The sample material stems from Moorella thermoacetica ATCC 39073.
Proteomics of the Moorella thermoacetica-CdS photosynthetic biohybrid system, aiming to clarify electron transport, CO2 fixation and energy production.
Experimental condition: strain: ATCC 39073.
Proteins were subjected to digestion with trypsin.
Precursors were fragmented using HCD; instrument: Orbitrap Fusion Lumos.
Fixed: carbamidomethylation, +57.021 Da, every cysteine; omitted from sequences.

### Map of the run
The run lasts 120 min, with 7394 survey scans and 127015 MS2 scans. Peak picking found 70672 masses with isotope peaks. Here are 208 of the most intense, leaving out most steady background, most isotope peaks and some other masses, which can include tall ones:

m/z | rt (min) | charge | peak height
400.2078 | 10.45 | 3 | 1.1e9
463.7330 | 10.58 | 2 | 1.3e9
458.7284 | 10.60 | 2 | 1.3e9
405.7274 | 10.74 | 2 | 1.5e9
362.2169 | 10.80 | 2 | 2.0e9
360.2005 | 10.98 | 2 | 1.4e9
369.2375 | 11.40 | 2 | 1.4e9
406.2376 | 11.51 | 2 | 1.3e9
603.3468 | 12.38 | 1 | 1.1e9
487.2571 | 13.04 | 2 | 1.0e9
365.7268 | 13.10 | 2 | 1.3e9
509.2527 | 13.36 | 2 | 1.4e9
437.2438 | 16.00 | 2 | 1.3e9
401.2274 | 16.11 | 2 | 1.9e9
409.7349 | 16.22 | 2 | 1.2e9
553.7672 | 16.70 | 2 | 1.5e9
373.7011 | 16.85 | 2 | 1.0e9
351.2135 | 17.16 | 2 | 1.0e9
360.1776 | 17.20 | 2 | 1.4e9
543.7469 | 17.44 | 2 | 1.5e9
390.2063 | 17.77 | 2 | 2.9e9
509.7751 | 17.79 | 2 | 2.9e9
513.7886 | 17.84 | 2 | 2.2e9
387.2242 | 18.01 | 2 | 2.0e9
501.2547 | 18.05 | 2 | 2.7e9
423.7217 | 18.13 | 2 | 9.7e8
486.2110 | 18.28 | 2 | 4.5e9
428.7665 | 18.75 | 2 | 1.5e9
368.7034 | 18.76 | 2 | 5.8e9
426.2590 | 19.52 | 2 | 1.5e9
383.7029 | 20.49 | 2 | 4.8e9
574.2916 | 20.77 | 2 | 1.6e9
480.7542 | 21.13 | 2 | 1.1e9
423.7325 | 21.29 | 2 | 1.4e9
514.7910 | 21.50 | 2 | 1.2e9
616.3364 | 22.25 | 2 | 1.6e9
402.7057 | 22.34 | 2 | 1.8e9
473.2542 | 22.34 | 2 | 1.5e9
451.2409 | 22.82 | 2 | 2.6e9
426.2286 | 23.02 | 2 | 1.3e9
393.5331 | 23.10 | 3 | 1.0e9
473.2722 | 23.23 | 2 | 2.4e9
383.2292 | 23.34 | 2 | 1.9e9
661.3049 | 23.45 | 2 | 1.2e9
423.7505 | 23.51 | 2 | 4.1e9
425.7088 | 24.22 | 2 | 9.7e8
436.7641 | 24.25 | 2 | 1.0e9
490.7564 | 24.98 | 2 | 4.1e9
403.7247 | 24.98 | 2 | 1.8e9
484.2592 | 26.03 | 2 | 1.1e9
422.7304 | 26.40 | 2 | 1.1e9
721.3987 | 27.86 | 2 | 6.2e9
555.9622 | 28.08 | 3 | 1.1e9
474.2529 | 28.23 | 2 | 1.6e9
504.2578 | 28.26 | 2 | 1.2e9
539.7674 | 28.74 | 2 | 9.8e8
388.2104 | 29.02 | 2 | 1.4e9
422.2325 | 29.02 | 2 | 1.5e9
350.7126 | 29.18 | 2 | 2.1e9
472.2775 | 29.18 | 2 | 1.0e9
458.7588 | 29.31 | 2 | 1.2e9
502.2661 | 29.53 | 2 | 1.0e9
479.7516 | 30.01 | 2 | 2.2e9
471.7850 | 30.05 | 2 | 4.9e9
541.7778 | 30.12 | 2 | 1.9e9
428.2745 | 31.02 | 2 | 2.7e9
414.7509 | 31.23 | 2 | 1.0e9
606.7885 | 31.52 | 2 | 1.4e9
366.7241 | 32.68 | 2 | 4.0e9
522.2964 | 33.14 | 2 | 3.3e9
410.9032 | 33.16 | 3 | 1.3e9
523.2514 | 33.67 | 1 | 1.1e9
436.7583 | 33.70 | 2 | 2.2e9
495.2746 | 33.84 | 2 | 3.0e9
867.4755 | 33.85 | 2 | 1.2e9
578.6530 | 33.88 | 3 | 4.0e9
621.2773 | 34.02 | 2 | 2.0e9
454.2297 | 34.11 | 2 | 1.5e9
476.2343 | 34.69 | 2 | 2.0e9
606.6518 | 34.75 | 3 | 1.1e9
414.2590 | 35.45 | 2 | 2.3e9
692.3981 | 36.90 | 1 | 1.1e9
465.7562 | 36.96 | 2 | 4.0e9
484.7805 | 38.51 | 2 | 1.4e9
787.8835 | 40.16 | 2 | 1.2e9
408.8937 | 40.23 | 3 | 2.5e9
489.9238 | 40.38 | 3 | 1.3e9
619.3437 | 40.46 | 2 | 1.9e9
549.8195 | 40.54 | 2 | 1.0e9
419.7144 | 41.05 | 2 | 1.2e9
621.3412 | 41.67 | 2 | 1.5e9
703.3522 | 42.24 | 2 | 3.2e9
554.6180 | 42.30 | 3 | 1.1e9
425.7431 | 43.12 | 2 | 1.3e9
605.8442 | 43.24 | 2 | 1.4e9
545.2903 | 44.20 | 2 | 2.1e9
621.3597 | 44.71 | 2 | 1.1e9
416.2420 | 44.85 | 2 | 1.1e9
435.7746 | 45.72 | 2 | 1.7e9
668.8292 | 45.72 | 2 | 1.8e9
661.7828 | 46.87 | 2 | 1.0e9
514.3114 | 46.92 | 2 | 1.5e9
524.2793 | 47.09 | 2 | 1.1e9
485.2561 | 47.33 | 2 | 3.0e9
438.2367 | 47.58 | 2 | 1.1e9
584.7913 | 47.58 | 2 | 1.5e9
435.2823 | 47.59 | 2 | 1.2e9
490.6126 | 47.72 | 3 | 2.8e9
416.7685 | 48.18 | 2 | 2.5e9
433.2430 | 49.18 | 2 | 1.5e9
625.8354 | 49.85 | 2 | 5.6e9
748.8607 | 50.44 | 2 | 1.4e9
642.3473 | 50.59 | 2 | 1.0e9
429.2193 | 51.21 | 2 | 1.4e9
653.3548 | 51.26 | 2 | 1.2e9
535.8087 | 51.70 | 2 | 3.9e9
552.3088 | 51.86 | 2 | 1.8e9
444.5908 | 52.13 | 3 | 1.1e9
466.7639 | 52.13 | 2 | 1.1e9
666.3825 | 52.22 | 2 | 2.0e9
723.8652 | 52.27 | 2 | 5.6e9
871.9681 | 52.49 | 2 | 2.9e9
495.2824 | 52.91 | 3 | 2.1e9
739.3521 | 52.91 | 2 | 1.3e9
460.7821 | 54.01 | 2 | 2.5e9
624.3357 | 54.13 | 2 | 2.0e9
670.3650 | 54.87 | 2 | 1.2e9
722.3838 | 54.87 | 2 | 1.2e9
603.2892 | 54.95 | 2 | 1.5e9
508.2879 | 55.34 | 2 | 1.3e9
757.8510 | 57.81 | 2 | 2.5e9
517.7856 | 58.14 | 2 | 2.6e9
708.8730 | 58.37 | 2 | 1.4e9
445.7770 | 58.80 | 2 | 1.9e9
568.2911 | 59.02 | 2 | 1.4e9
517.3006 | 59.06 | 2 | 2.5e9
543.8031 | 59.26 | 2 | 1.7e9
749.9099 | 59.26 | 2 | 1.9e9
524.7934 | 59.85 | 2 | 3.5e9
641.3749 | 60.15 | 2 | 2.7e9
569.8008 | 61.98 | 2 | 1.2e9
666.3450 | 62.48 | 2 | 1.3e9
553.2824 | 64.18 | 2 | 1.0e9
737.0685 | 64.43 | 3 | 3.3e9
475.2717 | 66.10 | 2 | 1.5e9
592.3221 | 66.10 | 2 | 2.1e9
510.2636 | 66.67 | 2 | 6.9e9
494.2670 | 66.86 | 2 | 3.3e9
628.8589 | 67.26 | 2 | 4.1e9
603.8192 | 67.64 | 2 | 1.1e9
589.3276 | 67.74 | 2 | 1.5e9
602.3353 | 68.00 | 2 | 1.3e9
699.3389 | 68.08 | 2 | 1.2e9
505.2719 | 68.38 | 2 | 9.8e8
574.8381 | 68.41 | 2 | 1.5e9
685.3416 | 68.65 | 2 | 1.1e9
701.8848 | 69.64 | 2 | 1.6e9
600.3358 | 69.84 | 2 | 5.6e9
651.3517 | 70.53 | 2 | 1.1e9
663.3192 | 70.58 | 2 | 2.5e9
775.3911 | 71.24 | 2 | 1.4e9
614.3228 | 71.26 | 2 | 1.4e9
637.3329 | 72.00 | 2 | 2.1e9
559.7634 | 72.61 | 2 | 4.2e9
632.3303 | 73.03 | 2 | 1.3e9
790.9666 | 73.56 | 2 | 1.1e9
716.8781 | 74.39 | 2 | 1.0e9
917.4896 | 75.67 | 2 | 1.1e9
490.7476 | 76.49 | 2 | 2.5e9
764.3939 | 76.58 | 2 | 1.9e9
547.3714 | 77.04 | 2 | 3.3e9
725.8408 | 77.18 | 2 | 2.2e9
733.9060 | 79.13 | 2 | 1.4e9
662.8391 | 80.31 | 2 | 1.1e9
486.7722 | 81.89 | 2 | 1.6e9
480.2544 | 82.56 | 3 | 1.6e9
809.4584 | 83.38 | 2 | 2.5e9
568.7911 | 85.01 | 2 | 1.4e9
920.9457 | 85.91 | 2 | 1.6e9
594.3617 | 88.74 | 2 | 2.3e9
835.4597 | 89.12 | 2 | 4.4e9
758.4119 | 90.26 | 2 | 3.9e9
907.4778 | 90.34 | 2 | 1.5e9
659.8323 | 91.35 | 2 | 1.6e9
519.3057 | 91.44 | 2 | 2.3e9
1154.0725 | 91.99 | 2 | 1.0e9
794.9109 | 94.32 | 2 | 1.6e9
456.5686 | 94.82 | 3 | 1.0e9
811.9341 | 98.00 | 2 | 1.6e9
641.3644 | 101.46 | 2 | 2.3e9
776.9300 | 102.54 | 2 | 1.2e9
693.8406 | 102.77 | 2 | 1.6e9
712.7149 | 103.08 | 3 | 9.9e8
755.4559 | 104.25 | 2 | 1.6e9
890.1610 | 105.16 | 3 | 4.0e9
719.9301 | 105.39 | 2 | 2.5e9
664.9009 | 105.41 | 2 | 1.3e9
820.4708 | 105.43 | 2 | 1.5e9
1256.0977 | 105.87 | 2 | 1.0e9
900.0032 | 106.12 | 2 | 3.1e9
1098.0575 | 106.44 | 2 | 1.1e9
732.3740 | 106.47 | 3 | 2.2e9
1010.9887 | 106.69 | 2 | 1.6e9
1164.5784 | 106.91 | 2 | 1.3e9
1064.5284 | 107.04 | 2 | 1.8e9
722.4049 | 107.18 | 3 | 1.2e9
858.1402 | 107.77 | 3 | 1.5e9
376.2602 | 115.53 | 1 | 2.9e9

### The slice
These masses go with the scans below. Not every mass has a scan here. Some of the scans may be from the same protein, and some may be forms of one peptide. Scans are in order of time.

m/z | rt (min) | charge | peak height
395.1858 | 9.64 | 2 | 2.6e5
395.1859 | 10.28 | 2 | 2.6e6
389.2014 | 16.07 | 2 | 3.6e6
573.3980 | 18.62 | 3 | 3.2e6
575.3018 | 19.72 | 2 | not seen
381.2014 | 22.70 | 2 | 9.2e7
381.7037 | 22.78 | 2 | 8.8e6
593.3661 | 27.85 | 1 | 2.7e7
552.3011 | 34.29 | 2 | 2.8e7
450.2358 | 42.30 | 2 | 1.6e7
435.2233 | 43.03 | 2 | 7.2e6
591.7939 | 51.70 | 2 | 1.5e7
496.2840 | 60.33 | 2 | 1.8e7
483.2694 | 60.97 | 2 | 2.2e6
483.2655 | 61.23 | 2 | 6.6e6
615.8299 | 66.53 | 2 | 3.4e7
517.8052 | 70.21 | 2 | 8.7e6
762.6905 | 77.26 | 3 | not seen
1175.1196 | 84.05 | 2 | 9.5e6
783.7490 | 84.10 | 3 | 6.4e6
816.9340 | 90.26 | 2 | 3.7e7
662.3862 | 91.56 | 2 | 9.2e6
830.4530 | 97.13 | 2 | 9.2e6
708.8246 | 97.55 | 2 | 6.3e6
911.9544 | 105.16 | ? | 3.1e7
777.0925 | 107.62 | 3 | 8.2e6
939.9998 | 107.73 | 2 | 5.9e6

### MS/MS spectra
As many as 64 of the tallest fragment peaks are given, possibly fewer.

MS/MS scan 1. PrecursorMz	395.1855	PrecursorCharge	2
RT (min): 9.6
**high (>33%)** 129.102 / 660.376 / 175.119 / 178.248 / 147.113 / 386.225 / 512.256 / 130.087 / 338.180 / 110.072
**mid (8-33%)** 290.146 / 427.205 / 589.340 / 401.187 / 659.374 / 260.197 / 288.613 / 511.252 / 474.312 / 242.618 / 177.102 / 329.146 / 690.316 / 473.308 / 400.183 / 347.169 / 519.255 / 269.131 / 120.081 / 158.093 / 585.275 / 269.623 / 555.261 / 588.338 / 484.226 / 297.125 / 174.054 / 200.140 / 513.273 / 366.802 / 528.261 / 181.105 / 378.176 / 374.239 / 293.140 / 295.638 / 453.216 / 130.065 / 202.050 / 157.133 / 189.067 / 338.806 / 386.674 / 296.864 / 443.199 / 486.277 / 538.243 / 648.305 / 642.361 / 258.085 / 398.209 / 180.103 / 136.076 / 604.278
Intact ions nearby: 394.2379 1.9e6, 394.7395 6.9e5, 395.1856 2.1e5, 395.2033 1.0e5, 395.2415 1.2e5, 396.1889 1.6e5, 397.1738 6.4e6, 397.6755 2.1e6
Potential peptides:
- GFTHGDR, very strong, 99%
Assignments:
110.072	imm(H)
120.081	imm(F)
158.093	y1-NH3
175.119	y1
177.102	a2
242.618	y4++
290.146	y2
293.140	y5++
347.169	y3
386.674	precursor-NH3++
443.199	b4
484.226	y4
585.275	y5
Probable co-eluting peptide: KADVNIK, charge 2, m/z 394.24; its peaks: y1 147.113, b2 200.140, y2 260.197, y3 374.239, y4 473.308, y5 588.338, y6 659.374

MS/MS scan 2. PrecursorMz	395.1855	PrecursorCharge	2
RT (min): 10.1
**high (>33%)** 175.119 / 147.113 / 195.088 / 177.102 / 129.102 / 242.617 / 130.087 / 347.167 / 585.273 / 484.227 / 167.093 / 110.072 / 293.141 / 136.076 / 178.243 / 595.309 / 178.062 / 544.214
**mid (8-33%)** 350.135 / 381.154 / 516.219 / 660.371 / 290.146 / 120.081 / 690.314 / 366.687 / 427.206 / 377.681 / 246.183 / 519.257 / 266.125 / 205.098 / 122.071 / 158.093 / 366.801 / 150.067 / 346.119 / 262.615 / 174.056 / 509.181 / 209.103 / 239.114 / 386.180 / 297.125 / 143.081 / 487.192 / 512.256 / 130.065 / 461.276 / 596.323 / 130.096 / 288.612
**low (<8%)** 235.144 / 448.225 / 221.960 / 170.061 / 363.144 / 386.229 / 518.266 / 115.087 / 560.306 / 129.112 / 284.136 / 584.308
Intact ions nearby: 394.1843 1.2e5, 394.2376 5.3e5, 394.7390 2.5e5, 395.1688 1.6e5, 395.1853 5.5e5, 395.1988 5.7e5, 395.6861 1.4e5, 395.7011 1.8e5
The same precursor as scan 1 and at about the same time. The peaks in common include scan 1's y1, y2, y3, y4, y4++, y5 and y5++.
Potential peptides:
- GFTHGDR, strong, 95%
Assignments:
110.072	imm(H)
120.081	imm(F)
129.112	imm(R)
158.093	y1-NH3
175.119	y1
177.102	a2
205.098	b2
242.617	y4++
284.136	y5-H2O++
290.146	y2
293.141	y5++
347.167	y3
386.180	precursor-H2O++
484.227	y4
585.273	y5

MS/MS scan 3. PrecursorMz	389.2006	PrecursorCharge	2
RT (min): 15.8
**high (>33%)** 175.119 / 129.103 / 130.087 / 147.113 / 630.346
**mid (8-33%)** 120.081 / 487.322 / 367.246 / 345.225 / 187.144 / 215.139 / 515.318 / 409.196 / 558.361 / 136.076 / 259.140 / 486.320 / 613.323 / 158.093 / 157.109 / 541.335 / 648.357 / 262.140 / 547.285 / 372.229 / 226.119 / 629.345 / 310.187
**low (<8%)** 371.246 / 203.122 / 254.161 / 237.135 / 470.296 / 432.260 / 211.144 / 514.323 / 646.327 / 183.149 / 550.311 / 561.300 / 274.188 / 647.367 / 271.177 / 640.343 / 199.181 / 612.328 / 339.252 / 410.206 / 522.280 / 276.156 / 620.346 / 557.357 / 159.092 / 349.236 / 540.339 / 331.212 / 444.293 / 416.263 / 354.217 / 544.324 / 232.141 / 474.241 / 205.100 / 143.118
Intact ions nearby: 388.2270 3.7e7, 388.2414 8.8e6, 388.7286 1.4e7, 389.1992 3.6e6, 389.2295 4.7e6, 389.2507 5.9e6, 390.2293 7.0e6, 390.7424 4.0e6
Potential peptides:
- M[+15.9949]GELVGR, very strong, 99%
Assignments:
157.109	y1-H2O
158.093	y1-NH3
175.119	y1
232.141	y2
331.212	y3
444.293	y4
Probable co-eluting peptide: RHDIVQAVAR, charge 3, m/z 388.89; its peaks: y3 345.225, b3 409.196, y4 416.263, b4 522.280, y5 544.324

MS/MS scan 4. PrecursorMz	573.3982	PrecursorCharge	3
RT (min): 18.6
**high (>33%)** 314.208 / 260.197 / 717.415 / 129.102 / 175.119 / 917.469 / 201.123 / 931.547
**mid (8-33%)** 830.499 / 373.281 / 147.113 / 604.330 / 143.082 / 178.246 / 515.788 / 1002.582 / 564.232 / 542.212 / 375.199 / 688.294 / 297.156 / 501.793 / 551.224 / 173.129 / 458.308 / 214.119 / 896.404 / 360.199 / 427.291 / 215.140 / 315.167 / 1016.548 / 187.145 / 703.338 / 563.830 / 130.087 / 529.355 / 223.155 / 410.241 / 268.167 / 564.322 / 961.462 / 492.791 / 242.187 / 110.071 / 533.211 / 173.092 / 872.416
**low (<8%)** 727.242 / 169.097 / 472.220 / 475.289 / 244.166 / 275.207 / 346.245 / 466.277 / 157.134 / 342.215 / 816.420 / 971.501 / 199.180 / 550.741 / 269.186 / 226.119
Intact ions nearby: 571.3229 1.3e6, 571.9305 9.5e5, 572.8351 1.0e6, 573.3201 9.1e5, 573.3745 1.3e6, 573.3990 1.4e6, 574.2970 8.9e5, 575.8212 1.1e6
Potential peptides: unassigned

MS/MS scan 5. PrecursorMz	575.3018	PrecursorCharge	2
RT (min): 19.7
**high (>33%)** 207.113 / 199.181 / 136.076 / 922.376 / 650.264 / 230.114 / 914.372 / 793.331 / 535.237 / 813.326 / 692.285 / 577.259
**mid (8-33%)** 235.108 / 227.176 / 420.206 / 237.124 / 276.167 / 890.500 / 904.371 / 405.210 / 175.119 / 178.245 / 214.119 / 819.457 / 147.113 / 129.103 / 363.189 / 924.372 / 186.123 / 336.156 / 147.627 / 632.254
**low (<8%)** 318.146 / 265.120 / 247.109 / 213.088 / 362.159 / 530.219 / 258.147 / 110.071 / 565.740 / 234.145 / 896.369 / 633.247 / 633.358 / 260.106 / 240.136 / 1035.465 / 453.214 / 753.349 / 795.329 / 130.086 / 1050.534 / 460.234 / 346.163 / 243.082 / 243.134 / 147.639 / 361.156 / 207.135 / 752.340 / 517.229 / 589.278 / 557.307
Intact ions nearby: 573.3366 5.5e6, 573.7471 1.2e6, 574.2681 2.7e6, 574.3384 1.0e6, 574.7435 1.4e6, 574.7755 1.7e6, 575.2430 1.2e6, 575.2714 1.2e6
Potential peptides:
- VCASVNVATTK, strong, 90%
Assignments:
129.103	y1-H2O
130.086	y1-NH3
147.113	y1
260.106	b2
633.358	y6
819.457	y8
890.500	y9
1050.534	y10

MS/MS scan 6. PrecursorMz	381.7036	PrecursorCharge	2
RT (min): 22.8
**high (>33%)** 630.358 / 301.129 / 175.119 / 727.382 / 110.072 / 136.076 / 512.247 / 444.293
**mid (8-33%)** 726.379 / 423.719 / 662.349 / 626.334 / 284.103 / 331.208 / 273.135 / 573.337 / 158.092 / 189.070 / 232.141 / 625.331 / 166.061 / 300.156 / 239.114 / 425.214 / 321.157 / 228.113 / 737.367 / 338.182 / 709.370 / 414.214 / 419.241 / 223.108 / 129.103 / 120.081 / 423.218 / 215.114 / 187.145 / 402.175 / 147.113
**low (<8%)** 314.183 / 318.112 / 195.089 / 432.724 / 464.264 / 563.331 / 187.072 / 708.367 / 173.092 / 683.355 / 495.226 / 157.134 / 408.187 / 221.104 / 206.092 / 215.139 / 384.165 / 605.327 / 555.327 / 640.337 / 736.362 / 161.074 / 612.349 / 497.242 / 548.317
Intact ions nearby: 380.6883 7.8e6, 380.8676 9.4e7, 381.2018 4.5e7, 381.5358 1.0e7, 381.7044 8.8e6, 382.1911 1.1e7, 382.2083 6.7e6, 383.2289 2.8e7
Potential peptides:
- MGELVGR via the M+1 peak, very strong, 99%
Assignments:
158.092	y1-NH3
161.074	a2
175.119	y1
189.070	b2
215.114	y2-NH3
232.141	y2
300.156	internal GEL
314.183	y3-NH3
318.112	b3
331.208	y3
444.293	y4
555.327	y5-H2O
573.337	y5
612.349	y6-H2O
630.358	y6

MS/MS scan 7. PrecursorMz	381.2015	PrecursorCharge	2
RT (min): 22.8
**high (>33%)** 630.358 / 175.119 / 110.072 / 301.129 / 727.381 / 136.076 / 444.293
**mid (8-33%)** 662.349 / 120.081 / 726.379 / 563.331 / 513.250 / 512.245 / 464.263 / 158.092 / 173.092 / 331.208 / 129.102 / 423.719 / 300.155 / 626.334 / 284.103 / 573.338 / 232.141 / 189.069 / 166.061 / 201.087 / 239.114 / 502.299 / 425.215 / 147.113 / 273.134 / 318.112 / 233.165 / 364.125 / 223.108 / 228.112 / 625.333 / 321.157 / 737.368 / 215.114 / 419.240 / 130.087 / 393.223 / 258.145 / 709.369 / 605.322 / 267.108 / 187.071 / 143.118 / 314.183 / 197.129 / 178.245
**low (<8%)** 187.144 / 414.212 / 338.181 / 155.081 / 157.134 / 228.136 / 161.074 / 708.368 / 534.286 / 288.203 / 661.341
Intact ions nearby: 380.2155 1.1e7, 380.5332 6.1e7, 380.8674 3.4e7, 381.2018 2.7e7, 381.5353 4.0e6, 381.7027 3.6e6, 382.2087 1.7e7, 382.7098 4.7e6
Compared with scan 3, this peptide measures about 16.00 Da lighter. Shared peaks include that scan's y1, y2, y3 and y4.
Potential peptides:
- MGELVGR, very strong, 99%
Assignments:
158.092	y1-NH3
161.074	a2
175.119	y1
189.069	b2
215.114	y2-NH3
232.141	y2
300.155	internal GEL
314.183	y3-NH3
318.112	b3
331.208	y3
444.293	y4
573.338	y5
630.358	y6

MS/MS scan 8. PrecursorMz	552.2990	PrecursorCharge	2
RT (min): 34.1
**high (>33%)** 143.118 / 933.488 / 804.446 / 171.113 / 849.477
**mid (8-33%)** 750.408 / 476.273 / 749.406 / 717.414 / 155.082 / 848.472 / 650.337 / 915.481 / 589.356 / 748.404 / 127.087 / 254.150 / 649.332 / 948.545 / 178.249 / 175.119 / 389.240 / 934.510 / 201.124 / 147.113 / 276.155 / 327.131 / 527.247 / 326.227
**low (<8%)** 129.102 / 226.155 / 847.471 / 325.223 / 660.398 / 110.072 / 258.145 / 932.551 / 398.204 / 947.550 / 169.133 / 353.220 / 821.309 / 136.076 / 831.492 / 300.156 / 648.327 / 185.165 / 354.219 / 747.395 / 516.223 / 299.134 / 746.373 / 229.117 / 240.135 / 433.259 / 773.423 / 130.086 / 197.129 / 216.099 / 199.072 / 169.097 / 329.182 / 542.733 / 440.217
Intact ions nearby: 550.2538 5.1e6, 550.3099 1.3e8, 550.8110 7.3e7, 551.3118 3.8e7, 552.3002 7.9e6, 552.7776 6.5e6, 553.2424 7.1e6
Potential peptides:
- AVESGALSLEK, very strong, 99%
Assignments:
129.102	y1-H2O
130.086	y1-NH3
143.118	a2
147.113	y1
171.113	b2
201.124	internal LS
216.099	internal SGA
229.117	internal VE
258.145	y2-H2O
276.155	y2
300.156	b3
329.182	internal SGAL
389.240	y3
476.273	y4
589.356	y5
660.398	y6
717.414	y7
804.446	y8
915.481	y9-H2O
933.488	y9

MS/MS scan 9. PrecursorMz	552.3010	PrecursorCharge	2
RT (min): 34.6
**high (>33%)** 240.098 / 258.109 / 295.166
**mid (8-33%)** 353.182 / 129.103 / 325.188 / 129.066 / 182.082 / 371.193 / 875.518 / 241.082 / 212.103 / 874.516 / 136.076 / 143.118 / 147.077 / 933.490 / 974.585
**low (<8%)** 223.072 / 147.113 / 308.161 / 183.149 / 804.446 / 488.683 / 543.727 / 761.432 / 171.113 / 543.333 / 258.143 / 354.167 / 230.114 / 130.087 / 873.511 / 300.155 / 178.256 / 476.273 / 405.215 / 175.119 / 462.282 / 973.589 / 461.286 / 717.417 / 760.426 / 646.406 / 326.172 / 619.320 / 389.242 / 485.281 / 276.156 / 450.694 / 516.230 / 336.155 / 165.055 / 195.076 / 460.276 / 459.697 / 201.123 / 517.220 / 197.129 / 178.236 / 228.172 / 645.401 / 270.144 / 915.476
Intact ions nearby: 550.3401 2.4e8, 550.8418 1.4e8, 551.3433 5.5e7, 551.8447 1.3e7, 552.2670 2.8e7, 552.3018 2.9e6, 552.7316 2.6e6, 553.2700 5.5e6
The same precursor as scan 8. Recurring here: that scan's b3, y1, y2, y3, y4, y7, y8 and y9.
Potential peptides:
- AVESGALSLEK, strong, 90%
Assignments:
129.103	y1-H2O
130.087	y1-NH3
143.118	a2
147.113	y1
171.113	b2
258.143	y2-H2O
276.156	y2
300.155	b3
389.242	y3
476.273	y4
717.417	y7
804.446	y8
915.476	y9-H2O
933.490	y9

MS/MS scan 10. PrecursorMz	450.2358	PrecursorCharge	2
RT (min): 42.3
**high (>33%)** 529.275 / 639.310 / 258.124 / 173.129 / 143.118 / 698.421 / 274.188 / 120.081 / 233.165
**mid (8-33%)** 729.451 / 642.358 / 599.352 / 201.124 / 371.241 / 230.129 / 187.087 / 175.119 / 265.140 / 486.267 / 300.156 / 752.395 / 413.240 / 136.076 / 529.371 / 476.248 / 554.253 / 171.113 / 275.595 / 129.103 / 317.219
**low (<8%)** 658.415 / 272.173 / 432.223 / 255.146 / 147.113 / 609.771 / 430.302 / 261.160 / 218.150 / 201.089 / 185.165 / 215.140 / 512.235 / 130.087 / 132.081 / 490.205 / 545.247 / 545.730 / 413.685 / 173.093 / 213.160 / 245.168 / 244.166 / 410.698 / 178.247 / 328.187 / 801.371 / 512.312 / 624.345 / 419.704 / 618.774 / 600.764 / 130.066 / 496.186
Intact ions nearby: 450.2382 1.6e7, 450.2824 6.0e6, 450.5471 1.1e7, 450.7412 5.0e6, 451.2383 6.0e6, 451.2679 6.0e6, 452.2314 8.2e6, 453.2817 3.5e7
Potential peptides:
- FLYSDVR, very strong, 99%
Assignments:
120.081	imm(F)
136.076	imm(Y)
175.119	y1
233.165	a2
261.160	b2
274.188	y2
476.248	y4
639.310	y5
752.395	y6
Probable co-eluting peptide: GIAEVIVAK, charge 2, m/z 450.28; its peaks: y1 147.113, b2 171.113, y2 218.150, y3 317.219, y4 430.302, y5 529.371, y6 658.415, y7 729.451

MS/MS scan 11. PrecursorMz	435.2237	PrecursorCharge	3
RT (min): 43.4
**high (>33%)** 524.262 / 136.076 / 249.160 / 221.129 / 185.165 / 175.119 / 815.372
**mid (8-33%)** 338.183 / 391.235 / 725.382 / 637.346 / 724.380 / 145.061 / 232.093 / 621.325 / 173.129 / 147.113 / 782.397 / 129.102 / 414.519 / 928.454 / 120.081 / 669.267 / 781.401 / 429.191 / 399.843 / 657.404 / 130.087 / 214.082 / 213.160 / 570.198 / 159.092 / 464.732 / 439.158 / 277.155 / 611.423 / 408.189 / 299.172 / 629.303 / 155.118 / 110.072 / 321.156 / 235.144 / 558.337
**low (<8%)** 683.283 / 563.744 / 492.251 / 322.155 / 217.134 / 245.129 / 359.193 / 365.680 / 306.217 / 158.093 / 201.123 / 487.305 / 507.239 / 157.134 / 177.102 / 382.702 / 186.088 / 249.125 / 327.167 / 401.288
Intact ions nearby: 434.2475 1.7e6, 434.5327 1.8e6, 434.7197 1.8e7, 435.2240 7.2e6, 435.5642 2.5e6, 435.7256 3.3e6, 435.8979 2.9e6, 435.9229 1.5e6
Potential peptides: unassigned
A peptide near this m/z would explain some peaks: SGSLWYR, charge 2, m/z 434.72; its peaks: b2 145.061, y1 175.119, b3 232.093, y2 338.183, y3 524.262, y4 637.346, y5 724.380, y6 781.401

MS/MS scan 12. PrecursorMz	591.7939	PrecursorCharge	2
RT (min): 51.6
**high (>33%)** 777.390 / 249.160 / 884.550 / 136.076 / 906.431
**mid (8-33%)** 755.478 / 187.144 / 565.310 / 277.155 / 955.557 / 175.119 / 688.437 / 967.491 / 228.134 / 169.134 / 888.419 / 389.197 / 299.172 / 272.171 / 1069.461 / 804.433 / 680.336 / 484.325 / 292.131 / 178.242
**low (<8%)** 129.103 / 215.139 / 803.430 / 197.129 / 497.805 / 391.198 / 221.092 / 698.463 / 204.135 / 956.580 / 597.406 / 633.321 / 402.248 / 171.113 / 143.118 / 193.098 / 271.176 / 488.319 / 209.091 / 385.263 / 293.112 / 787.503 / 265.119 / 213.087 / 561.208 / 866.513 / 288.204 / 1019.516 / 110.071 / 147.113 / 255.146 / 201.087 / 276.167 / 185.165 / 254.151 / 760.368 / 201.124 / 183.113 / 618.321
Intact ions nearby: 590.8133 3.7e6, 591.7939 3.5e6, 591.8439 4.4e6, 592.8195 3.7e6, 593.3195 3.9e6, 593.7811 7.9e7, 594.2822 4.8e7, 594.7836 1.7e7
Potential peptides:
- LYEPDYNLR, very strong, 99%
Assignments:
136.076	imm(Y)
175.119	y1
213.087	internal PD
249.160	a2
265.119	internal YE-CO
271.176	y2-NH3
277.155	b2
288.204	y2
293.112	internal YE
389.197	y6++
391.198	internal YNL
402.248	y3
565.310	y4
680.336	y5
760.368	y6-NH3
777.390	y6
888.419	y7-H2O
906.431	y7
Probable co-eluting peptide: AGVAEGTIVIPR, charge 2, m/z 591.85; its peaks: b3 228.134, y2 272.171, b4 299.172, y4 484.325, y5 597.406, y7 755.478, y9 955.557

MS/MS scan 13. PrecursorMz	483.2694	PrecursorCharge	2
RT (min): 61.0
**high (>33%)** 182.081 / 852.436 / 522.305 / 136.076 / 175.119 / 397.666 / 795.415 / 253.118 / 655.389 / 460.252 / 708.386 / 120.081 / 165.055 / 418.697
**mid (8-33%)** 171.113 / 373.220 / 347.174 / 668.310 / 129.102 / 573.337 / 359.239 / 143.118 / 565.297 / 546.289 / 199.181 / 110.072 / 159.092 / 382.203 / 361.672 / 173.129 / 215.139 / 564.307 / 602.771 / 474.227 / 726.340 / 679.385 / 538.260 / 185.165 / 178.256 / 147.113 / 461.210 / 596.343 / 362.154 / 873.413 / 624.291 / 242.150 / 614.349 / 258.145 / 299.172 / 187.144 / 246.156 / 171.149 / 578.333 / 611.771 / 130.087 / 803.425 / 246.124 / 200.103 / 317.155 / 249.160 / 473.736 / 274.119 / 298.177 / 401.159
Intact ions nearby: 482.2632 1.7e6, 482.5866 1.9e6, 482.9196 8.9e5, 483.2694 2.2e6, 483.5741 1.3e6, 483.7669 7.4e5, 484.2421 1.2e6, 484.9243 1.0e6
Potential peptides:
- LGSWYLAR, strong, 90%
Assignments:
136.076	imm(Y)
143.118	a2
159.092	imm(W)
171.113	b2
175.119	y1
246.156	y2
258.145	b3
359.239	y3
522.305	y4
708.386	y5
795.415	y6
852.436	y7

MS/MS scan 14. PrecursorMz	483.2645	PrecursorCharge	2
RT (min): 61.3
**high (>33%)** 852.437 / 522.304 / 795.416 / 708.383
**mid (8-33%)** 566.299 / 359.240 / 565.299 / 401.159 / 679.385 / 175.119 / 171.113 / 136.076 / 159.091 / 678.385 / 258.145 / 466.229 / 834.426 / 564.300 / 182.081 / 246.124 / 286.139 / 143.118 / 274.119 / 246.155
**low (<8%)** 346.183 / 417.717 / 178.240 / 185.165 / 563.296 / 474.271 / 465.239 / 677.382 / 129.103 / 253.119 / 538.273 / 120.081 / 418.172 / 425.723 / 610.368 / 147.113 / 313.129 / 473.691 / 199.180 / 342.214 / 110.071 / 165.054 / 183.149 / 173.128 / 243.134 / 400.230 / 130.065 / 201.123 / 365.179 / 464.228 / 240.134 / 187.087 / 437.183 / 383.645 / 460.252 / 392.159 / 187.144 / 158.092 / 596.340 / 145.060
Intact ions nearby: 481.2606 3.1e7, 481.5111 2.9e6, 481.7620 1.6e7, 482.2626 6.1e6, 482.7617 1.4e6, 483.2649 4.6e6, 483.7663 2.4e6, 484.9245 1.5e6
The same precursor as scan 13 and at about the same time. Shared peaks include that scan's b3, y1, y2, y3, y4, y5, y6 and y7.
Potential peptides:
- LGSWYLAR, very strong, 99%
Assignments:
136.076	imm(Y)
143.118	a2
145.060	internal GS
158.092	y1-NH3
159.091	imm(W)
171.113	b2
175.119	y1
240.134	b3-H2O
246.124	internal SW-CO
246.155	y2
258.145	b3
274.119	internal SW
342.214	y3-NH3
346.183	y5-NH3++
359.240	y3
417.717	y7-H2O++
437.183	internal SWY
522.304	y4
708.383	y5
795.416	y6
834.426	y7-H2O
852.437	y7

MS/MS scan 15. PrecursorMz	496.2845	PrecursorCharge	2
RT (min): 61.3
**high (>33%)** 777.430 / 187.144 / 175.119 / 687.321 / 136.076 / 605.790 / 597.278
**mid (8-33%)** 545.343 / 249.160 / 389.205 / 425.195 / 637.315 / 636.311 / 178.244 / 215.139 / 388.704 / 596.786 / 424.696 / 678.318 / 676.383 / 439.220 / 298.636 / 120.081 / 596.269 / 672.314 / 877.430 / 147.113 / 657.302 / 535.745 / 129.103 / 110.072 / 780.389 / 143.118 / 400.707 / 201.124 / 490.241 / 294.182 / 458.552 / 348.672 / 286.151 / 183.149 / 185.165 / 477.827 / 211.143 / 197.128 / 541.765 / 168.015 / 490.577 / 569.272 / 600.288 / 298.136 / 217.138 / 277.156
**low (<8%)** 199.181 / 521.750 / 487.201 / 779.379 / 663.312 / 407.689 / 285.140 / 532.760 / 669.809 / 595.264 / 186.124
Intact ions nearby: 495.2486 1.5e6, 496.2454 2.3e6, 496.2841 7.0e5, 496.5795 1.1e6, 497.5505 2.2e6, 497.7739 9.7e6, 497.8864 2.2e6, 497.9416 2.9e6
Potential peptides:
- TITMGISLR, very strong, 98%
Assignments:
175.119	y1
187.144	a2
197.128	b2-H2O
215.139	b2
545.343	y5
676.383	y6
777.430	y7

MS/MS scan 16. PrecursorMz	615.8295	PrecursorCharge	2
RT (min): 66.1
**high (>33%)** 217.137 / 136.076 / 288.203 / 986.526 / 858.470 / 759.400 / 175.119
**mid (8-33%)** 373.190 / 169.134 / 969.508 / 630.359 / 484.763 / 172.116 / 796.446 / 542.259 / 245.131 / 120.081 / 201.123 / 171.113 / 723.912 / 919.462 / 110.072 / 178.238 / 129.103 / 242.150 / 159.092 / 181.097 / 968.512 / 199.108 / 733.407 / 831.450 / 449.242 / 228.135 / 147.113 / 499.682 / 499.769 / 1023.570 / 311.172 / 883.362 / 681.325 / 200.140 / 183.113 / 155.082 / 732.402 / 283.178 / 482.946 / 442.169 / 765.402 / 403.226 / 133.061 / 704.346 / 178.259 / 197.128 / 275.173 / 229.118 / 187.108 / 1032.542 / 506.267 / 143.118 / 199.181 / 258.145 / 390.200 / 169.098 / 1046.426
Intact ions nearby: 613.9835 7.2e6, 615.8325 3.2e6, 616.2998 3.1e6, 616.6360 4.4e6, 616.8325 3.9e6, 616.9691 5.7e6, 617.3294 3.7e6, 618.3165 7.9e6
Potential peptides:
- MIQVENLDIR, very strong, 99%
Assignments:
175.119	y1
200.140	internal QV-CO
201.123	internal VE-CO
217.137	a2
228.135	internal QV
229.118	internal VE
242.150	internal IQ
245.131	b2
288.203	y2
373.190	b3
403.226	y3
484.763	y8-H2O++
630.359	y5
759.400	y6
858.470	y7
968.512	y8-H2O
969.508	y8-NH3
986.526	y8

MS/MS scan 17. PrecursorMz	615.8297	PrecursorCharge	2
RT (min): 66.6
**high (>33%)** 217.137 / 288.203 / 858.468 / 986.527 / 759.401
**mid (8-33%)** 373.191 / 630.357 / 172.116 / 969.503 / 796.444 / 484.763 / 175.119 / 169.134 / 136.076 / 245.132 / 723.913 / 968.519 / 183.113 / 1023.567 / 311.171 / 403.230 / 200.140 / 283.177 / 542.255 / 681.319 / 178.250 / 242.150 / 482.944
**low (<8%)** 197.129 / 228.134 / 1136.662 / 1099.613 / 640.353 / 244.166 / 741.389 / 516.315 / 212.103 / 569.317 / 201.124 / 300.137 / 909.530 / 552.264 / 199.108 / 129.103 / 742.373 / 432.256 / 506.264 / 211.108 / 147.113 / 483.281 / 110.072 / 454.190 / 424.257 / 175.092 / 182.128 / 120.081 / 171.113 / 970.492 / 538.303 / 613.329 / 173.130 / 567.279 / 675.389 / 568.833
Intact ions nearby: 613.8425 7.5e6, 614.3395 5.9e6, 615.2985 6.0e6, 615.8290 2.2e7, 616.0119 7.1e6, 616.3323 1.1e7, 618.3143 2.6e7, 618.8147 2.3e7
The same precursor as scan 16 and at about the same time. Shared peaks include scan 16's b3, y1, y2, y3, y5, y6, y7 and y8.
Potential peptides:
- MIQVENLDIR, very strong, 99%
Assignments:
175.119	y1
200.140	internal QV-CO
217.137	a2
228.134	internal QV
242.150	internal IQ
245.132	b2
288.203	y2
373.191	b3
403.230	y3
484.763	y8-H2O++
516.315	y4
613.329	y5-NH3
630.357	y5
741.389	y6-H2O
742.373	y6-NH3
759.401	y6
858.468	y7
968.519	y8-H2O
969.503	y8-NH3
986.527	y8
1099.613	y9
Probable co-eluting peptide: MAPVPGGVINIGVAHGSLR, charge 3, m/z 615.68; its peaks: b3 300.137, y4 432.256, y5 569.317, y6 640.353, y8 796.444, y9 909.530, y10 1023.567

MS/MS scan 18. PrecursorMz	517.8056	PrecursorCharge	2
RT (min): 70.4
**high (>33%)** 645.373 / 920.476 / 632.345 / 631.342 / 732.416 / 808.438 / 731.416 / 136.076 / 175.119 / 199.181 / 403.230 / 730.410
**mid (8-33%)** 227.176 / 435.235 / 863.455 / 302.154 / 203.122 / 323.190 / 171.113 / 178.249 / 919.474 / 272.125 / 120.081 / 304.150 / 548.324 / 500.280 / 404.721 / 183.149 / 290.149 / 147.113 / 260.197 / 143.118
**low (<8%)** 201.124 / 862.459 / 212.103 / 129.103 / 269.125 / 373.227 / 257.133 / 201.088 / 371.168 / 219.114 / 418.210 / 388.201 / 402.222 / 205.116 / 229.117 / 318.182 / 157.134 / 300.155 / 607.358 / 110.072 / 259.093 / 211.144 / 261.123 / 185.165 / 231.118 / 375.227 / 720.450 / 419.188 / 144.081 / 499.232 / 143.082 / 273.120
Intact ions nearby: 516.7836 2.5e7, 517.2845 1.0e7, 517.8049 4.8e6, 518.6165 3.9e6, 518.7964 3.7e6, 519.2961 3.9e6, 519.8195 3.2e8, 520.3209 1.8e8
Potential peptides:
- LLYPLPYR, moderate, 80%
Assignments:
136.076	imm(Y)
175.119	y1
199.181	a2
227.176	b2
323.190	y5++
404.721	y6++
418.210	y3-NH3
435.235	y3
548.324	y4
645.373	y5
808.438	y6
Probable co-eluting peptide: LGMVIDLDR, charge 2, m/z 516.28; its peaks: b2 171.113, y2 290.149, b3 302.154, y3 403.230, y5 631.342, y6 730.410

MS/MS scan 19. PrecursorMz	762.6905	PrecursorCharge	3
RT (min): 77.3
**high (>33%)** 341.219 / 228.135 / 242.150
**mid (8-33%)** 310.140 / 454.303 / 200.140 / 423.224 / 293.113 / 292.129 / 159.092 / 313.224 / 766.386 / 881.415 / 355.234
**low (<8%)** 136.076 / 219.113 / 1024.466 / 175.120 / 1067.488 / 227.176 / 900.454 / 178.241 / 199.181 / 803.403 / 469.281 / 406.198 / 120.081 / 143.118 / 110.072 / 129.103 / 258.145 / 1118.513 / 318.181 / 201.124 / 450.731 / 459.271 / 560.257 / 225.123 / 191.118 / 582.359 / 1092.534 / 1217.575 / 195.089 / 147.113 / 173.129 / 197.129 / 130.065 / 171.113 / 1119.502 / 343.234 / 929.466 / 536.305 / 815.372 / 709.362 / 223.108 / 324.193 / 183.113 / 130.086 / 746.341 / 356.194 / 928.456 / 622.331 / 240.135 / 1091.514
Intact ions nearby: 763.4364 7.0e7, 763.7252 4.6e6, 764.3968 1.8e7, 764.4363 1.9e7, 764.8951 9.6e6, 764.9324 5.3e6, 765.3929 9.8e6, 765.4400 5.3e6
Potential peptides:
- GHVHEWLDSGVWDGSYGNLR via the M+2 peak, very strong, 99%
Assignments:
110.072	imm(H)
136.076	imm(Y)
159.092	imm(W)
175.120	y1
195.089	b2
459.271	y4
560.257	b5
622.331	y5
709.362	y6
746.341	b6
766.386	y7
881.415	y8
1067.488	y9
1118.513	b10
1217.575	b11

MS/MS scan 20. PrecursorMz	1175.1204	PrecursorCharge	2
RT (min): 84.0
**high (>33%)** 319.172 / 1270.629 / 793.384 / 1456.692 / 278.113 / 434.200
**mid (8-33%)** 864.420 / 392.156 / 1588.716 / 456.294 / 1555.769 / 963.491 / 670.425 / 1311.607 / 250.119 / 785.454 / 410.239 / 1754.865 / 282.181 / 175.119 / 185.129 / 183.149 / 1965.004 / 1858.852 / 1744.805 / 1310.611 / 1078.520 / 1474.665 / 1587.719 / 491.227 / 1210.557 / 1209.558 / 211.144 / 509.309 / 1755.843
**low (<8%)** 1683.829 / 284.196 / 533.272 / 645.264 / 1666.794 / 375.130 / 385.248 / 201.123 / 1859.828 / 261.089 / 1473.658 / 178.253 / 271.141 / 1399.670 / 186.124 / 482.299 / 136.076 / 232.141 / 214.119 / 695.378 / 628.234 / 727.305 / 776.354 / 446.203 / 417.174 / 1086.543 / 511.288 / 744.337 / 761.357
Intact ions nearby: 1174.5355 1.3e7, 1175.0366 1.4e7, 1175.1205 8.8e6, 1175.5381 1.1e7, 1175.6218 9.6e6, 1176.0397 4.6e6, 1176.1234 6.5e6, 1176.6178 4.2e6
Potential peptides:
- IAVTPIAQVGEPSGEDDLTPLAR, very strong, 99%
Assignments:
175.119	y1
185.129	b2
282.181	internal PIA
284.196	b3
385.248	b4
410.239	internal PIAQ
456.294	y4
482.299	b5
509.309	internal PIAQV
670.425	y6
785.454	y7
1086.543	y10
1270.629	y12
1399.670	y13
1456.692	y14
1555.769	y15
1666.794	y16-NH3
1683.829	y16
1754.865	y17
1965.004	y19
Probable co-eluting peptide: NYNVNGVNYTMDVAPYVDSGR, charge 2, m/z 1174.54; its peaks: y2 232.141, b2 278.113, y3 319.172, b3 392.156, y4 434.200, b4 491.227, y5 533.272, b7 761.357, y7 793.384, y8 864.420, y9 963.491, y10 1078.520, y11 1209.558, y12 1310.611, y14 1587.719

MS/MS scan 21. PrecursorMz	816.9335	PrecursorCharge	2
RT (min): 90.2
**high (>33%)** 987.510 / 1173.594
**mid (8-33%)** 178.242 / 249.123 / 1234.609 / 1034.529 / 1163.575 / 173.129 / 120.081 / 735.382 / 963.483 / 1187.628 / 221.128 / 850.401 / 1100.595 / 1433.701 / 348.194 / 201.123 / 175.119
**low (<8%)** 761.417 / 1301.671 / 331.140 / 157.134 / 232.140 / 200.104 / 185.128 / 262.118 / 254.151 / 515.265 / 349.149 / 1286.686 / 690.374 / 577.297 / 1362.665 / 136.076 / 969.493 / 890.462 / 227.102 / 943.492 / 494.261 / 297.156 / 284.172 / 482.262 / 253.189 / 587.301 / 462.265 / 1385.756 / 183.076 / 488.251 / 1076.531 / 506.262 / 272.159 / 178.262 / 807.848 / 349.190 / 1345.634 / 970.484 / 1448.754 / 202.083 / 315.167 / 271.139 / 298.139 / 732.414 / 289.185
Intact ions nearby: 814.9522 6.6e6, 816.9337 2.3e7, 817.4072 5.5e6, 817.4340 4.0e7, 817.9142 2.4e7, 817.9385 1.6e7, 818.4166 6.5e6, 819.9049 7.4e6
Potential peptides:
- ALFNSLPEALATTER, very strong, 99%
Assignments:
120.081	imm(F)
157.134	a2
175.119	y1
185.128	b2
202.083	internal NS
227.102	internal PE
262.118	internal FN
297.156	internal NSL-H2O
298.139	internal PEA
315.167	internal NSL
331.140	internal FNS-H2O
349.149	internal FNS
482.262	internal PEALA
488.251	y4-H2O
494.261	y9++
506.262	y4
515.265	b5-H2O
577.297	y5
690.374	y6
761.417	y7
890.462	y8
943.492	b9
969.493	y9-H2O
970.484	y9-NH3
987.510	y9
1100.595	y10
1187.628	y11
1301.671	y12
1448.754	y13
Probable co-eluting peptide: TVAQAEALDSWLSSR, charge 2, m/z 817.41; its peaks: b2 201.123, b3 272.159, y4 462.265, y6 735.382, y7 850.401, y9 1034.529, y10 1163.575, y11 1234.609, y12 1362.665, y13 1433.701

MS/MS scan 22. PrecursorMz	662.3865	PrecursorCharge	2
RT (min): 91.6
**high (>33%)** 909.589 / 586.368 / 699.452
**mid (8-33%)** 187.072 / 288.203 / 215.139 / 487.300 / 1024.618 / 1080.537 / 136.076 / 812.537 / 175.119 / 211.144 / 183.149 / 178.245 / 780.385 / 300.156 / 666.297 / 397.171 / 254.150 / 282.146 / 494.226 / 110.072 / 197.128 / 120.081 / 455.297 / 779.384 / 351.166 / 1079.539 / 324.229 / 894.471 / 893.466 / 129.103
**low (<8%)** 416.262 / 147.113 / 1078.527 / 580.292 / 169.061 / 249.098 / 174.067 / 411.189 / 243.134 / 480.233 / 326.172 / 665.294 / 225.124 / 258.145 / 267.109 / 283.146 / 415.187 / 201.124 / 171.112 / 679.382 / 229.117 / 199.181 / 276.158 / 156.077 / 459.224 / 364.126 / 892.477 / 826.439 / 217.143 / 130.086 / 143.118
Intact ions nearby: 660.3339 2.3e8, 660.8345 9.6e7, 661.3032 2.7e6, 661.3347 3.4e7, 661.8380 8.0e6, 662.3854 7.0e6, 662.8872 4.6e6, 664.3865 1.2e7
Potential peptides:
- EGLDPLLVAAVAR, very strong, 99%
Assignments:
143.118	internal GL-CO
169.061	b2-H2O
171.112	internal GL
175.119	y1
183.149	internal PL-CO
187.072	b2
201.124	internal LD-CO
211.144	internal PL
229.117	internal LD
282.146	b3-H2O
300.156	b3
324.229	internal PLL
326.172	internal LDP
397.171	b4-H2O
415.187	b4
416.262	y4
455.297	y9++
487.300	y5
494.226	b5-H2O
586.368	y6
699.452	y7
812.537	y8
909.589	y9
1024.618	y10

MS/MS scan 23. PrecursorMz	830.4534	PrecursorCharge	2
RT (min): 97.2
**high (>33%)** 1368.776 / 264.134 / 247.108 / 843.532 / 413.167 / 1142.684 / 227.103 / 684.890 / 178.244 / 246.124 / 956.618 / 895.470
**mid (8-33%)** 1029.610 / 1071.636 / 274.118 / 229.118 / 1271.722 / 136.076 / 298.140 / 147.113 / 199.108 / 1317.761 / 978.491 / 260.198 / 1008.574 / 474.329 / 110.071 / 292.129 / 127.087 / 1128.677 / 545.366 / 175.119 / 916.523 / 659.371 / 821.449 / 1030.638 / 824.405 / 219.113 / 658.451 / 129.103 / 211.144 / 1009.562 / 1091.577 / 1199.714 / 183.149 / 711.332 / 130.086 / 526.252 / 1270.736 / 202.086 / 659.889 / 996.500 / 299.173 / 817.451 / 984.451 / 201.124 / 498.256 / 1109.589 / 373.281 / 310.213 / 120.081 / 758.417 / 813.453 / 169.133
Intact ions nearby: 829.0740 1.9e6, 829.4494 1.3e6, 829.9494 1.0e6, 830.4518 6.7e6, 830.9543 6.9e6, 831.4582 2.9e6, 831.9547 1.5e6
Potential peptides:
- QYPEADLGQLATIIK, very strong, 99%
Assignments:
129.103	y1-H2O
130.086	y1-NH3
136.076	imm(Y)
147.113	y1
199.108	internal PE-CO
201.124	internal DL-CO
227.103	internal PE
229.118	internal DL
260.198	y2
264.134	a2
274.118	b2-H2O
292.129	b2
298.140	internal PEA
299.173	internal LGQ
373.281	y3
413.167	internal PEAD
474.329	y4
526.252	internal PEADL
545.366	y5
658.451	y6
684.890	y13++
821.449	precursor-H2O++
843.532	y8
956.618	y9
984.451	b9-H2O
1071.636	y10
1142.684	y11
1271.722	y12
1368.776	y13

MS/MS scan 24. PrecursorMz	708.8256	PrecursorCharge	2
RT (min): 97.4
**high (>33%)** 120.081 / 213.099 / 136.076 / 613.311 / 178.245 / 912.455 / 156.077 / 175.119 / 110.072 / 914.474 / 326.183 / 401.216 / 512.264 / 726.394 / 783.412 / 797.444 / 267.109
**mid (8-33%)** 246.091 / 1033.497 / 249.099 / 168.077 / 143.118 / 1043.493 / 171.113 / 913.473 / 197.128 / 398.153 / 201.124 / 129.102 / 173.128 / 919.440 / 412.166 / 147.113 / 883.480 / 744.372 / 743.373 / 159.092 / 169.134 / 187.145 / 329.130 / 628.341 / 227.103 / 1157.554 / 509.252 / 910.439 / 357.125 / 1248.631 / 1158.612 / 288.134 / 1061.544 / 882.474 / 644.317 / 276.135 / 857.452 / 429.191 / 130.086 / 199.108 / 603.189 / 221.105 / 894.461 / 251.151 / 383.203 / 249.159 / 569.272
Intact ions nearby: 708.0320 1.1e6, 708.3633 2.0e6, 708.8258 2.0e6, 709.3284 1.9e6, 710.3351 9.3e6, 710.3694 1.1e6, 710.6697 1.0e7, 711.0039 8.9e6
Potential peptides:
- AGMNMDAITWLGH, very strong, 99%
Assignments:
110.072	imm(H)
156.077	y1
159.092	imm(W)
213.099	y2
326.183	y3
357.125	b4-NH3
401.216	internal ITW
512.264	y4
603.189	b6-NH3
613.311	y5
726.394	y6
912.455	y8
1043.493	y9
1157.554	y10

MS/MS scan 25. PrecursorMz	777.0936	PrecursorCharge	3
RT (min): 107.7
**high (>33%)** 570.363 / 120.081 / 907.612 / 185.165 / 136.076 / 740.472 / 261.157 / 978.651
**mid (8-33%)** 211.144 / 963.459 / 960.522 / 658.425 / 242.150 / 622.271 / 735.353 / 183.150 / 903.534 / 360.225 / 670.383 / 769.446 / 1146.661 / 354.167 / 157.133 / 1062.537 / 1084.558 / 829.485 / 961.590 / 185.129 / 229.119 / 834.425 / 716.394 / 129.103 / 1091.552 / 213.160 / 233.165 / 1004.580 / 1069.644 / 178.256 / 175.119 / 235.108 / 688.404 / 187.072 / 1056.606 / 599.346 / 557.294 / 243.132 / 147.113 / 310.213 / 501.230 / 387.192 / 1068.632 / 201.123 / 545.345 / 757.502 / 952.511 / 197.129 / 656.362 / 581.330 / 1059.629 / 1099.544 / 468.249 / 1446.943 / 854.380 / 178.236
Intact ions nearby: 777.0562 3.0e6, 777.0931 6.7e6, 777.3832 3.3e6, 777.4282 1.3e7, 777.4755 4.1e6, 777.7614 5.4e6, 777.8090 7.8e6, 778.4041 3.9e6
Potential peptides:
- LASDLVAVGEEVAATYGIPIVNK, very strong, 99%
Assignments:
129.103	y1-H2O
136.076	imm(Y)
147.113	y1
157.133	a2
185.129	b2
242.150	internal VAA
261.157	y2
310.213	internal PIV
360.225	y3
387.192	b4
570.363	y5
581.330	b6-H2O
599.346	b6
670.383	b7
740.472	y7
769.446	b8
903.534	y8
1004.580	y9
1084.558	b11
1146.661	y11
Probable co-eluting peptide: IDPALADAEGEAIVEVLDSEGSK, charge 3, m/z 776.72; its peaks: b2 229.119, y6 622.271, y7 735.353, y8 834.425, y10 1062.537

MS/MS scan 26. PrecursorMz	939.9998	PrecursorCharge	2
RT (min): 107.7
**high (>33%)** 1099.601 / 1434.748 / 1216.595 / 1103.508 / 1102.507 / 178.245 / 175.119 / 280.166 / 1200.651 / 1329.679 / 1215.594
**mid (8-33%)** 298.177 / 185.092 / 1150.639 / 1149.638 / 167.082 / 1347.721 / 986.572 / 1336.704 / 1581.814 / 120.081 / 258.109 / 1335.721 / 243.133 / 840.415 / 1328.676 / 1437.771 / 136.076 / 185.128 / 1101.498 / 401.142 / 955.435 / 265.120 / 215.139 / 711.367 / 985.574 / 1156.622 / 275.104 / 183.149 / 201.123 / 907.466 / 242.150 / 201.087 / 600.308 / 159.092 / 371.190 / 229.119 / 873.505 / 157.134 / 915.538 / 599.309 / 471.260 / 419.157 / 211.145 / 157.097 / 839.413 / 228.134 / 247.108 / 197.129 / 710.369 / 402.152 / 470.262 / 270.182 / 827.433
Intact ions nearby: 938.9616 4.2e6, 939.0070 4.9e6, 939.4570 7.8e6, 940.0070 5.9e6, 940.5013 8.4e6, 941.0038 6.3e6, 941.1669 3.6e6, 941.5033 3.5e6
Potential peptides:
- PSLFSFTPEEILETIR, very strong, 99%
Assignments:
120.081	imm(F)
157.097	a2
167.082	b2-H2O
175.119	y1
185.092	b2
270.182	a3
280.166	b3-H2O
298.177	b3
873.505	y7
1099.601	y9
1200.651	y10
1347.721	y11
1434.748	y12
1581.814	y13

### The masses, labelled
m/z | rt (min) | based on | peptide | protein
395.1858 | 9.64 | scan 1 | GFTHGDR | UPF0210 protein Moth_1377 (Q2RIP9)
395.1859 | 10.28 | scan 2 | GFTHGDR | UPF0210 protein Moth_1377 (Q2RIP9)
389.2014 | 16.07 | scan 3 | M[+15.9949]GELVGR | UPF0210 protein Moth_1377 (Q2RIP9)
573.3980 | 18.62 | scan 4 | unlabelled | -
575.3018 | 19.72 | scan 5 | VCASVNVATTK | UPF0210 protein Moth_1377 (Q2RIP9)
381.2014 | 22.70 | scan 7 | MGELVGR | UPF0210 protein Moth_1377 (Q2RIP9)
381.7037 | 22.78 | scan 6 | MGELVGR via the M+1 peak | UPF0210 protein Moth_1377 (Q2RIP9)
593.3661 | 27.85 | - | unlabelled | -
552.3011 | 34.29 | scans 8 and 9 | AVESGALSLEK | UPF0210 protein Moth_1377 (Q2RIP9)
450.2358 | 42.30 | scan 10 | FLYSDVR | Lytic transglycosylase, catalytic (Q2RHF2)
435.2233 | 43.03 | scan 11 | unlabelled | -
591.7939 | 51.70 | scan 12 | LYEPDYNLR | Lytic transglycosylase, catalytic (Q2RHF2)
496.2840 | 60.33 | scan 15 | TITMGISLR | UPF0210 protein Moth_1377 (Q2RIP9)
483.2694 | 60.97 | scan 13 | LGSWYLAR | Lytic transglycosylase, catalytic (Q2RHF2)
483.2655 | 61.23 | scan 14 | LGSWYLAR | Lytic transglycosylase, catalytic (Q2RHF2)
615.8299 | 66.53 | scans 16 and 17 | MIQVENLDIR | UPF0210 protein Moth_1377 (Q2RIP9)
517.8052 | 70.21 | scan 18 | LLYPLPYR (uncertain) | Lytic transglycosylase, catalytic (Q2RHF2), if the peptide is right
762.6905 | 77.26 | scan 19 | GHVHEWLDSGVWDGSYGNLR via the M+2 peak | Lytic transglycosylase, catalytic (Q2RHF2)
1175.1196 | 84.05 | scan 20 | IAVTPIAQVGEPSGEDDLTPLAR | UPF0210 protein Moth_1377 (Q2RIP9)
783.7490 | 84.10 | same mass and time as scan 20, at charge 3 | IAVTPIAQVGEPSGEDDLTPLAR | UPF0210 protein Moth_1377 (Q2RIP9)
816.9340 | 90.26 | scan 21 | ALFNSLPEALATTER | UPF0210 protein Moth_1377 (Q2RIP9)
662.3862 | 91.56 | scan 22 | EGLDPLLVAAVAR | Lytic transglycosylase, catalytic (Q2RHF2)
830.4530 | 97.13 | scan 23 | QYPEADLGQLATIIK | UPF0210 protein Moth_1377 (Q2RIP9)
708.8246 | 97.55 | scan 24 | AGMNMDAITWLGH | UPF0210 protein Moth_1377 (Q2RIP9)
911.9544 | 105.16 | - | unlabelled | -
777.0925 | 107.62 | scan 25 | LASDLVAVGEEVAATYGIPIVNK | UPF0210 protein Moth_1377 (Q2RIP9)
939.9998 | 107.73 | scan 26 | PSLFSFTPEEILETIR | UPF0210 protein Moth_1377 (Q2RIP9)

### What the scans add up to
- Scans 1, 2, 3, 5, 6, 7, 8, 9, 15, 16, 17, 20, 21, 23, 24, 25 and 26: 12 peptides of UPF0210 protein Moth_1377 (Moth_1377, Q2RIP9). These scans cover residues 2-36, 57-79, 81-103, 127-172, 235-249, 258-264 and 349-359 of its 457 residues.
- Scans 10, 12, 13, 14, 19 and 22: 5 peptides of Lytic transglycosylase, catalytic (Moth_1837, Q2RHF2). These scans cover residues 44-56, 98-114, 134-153 and 176-182 of its 182 residues. Scan 18 may belong here too.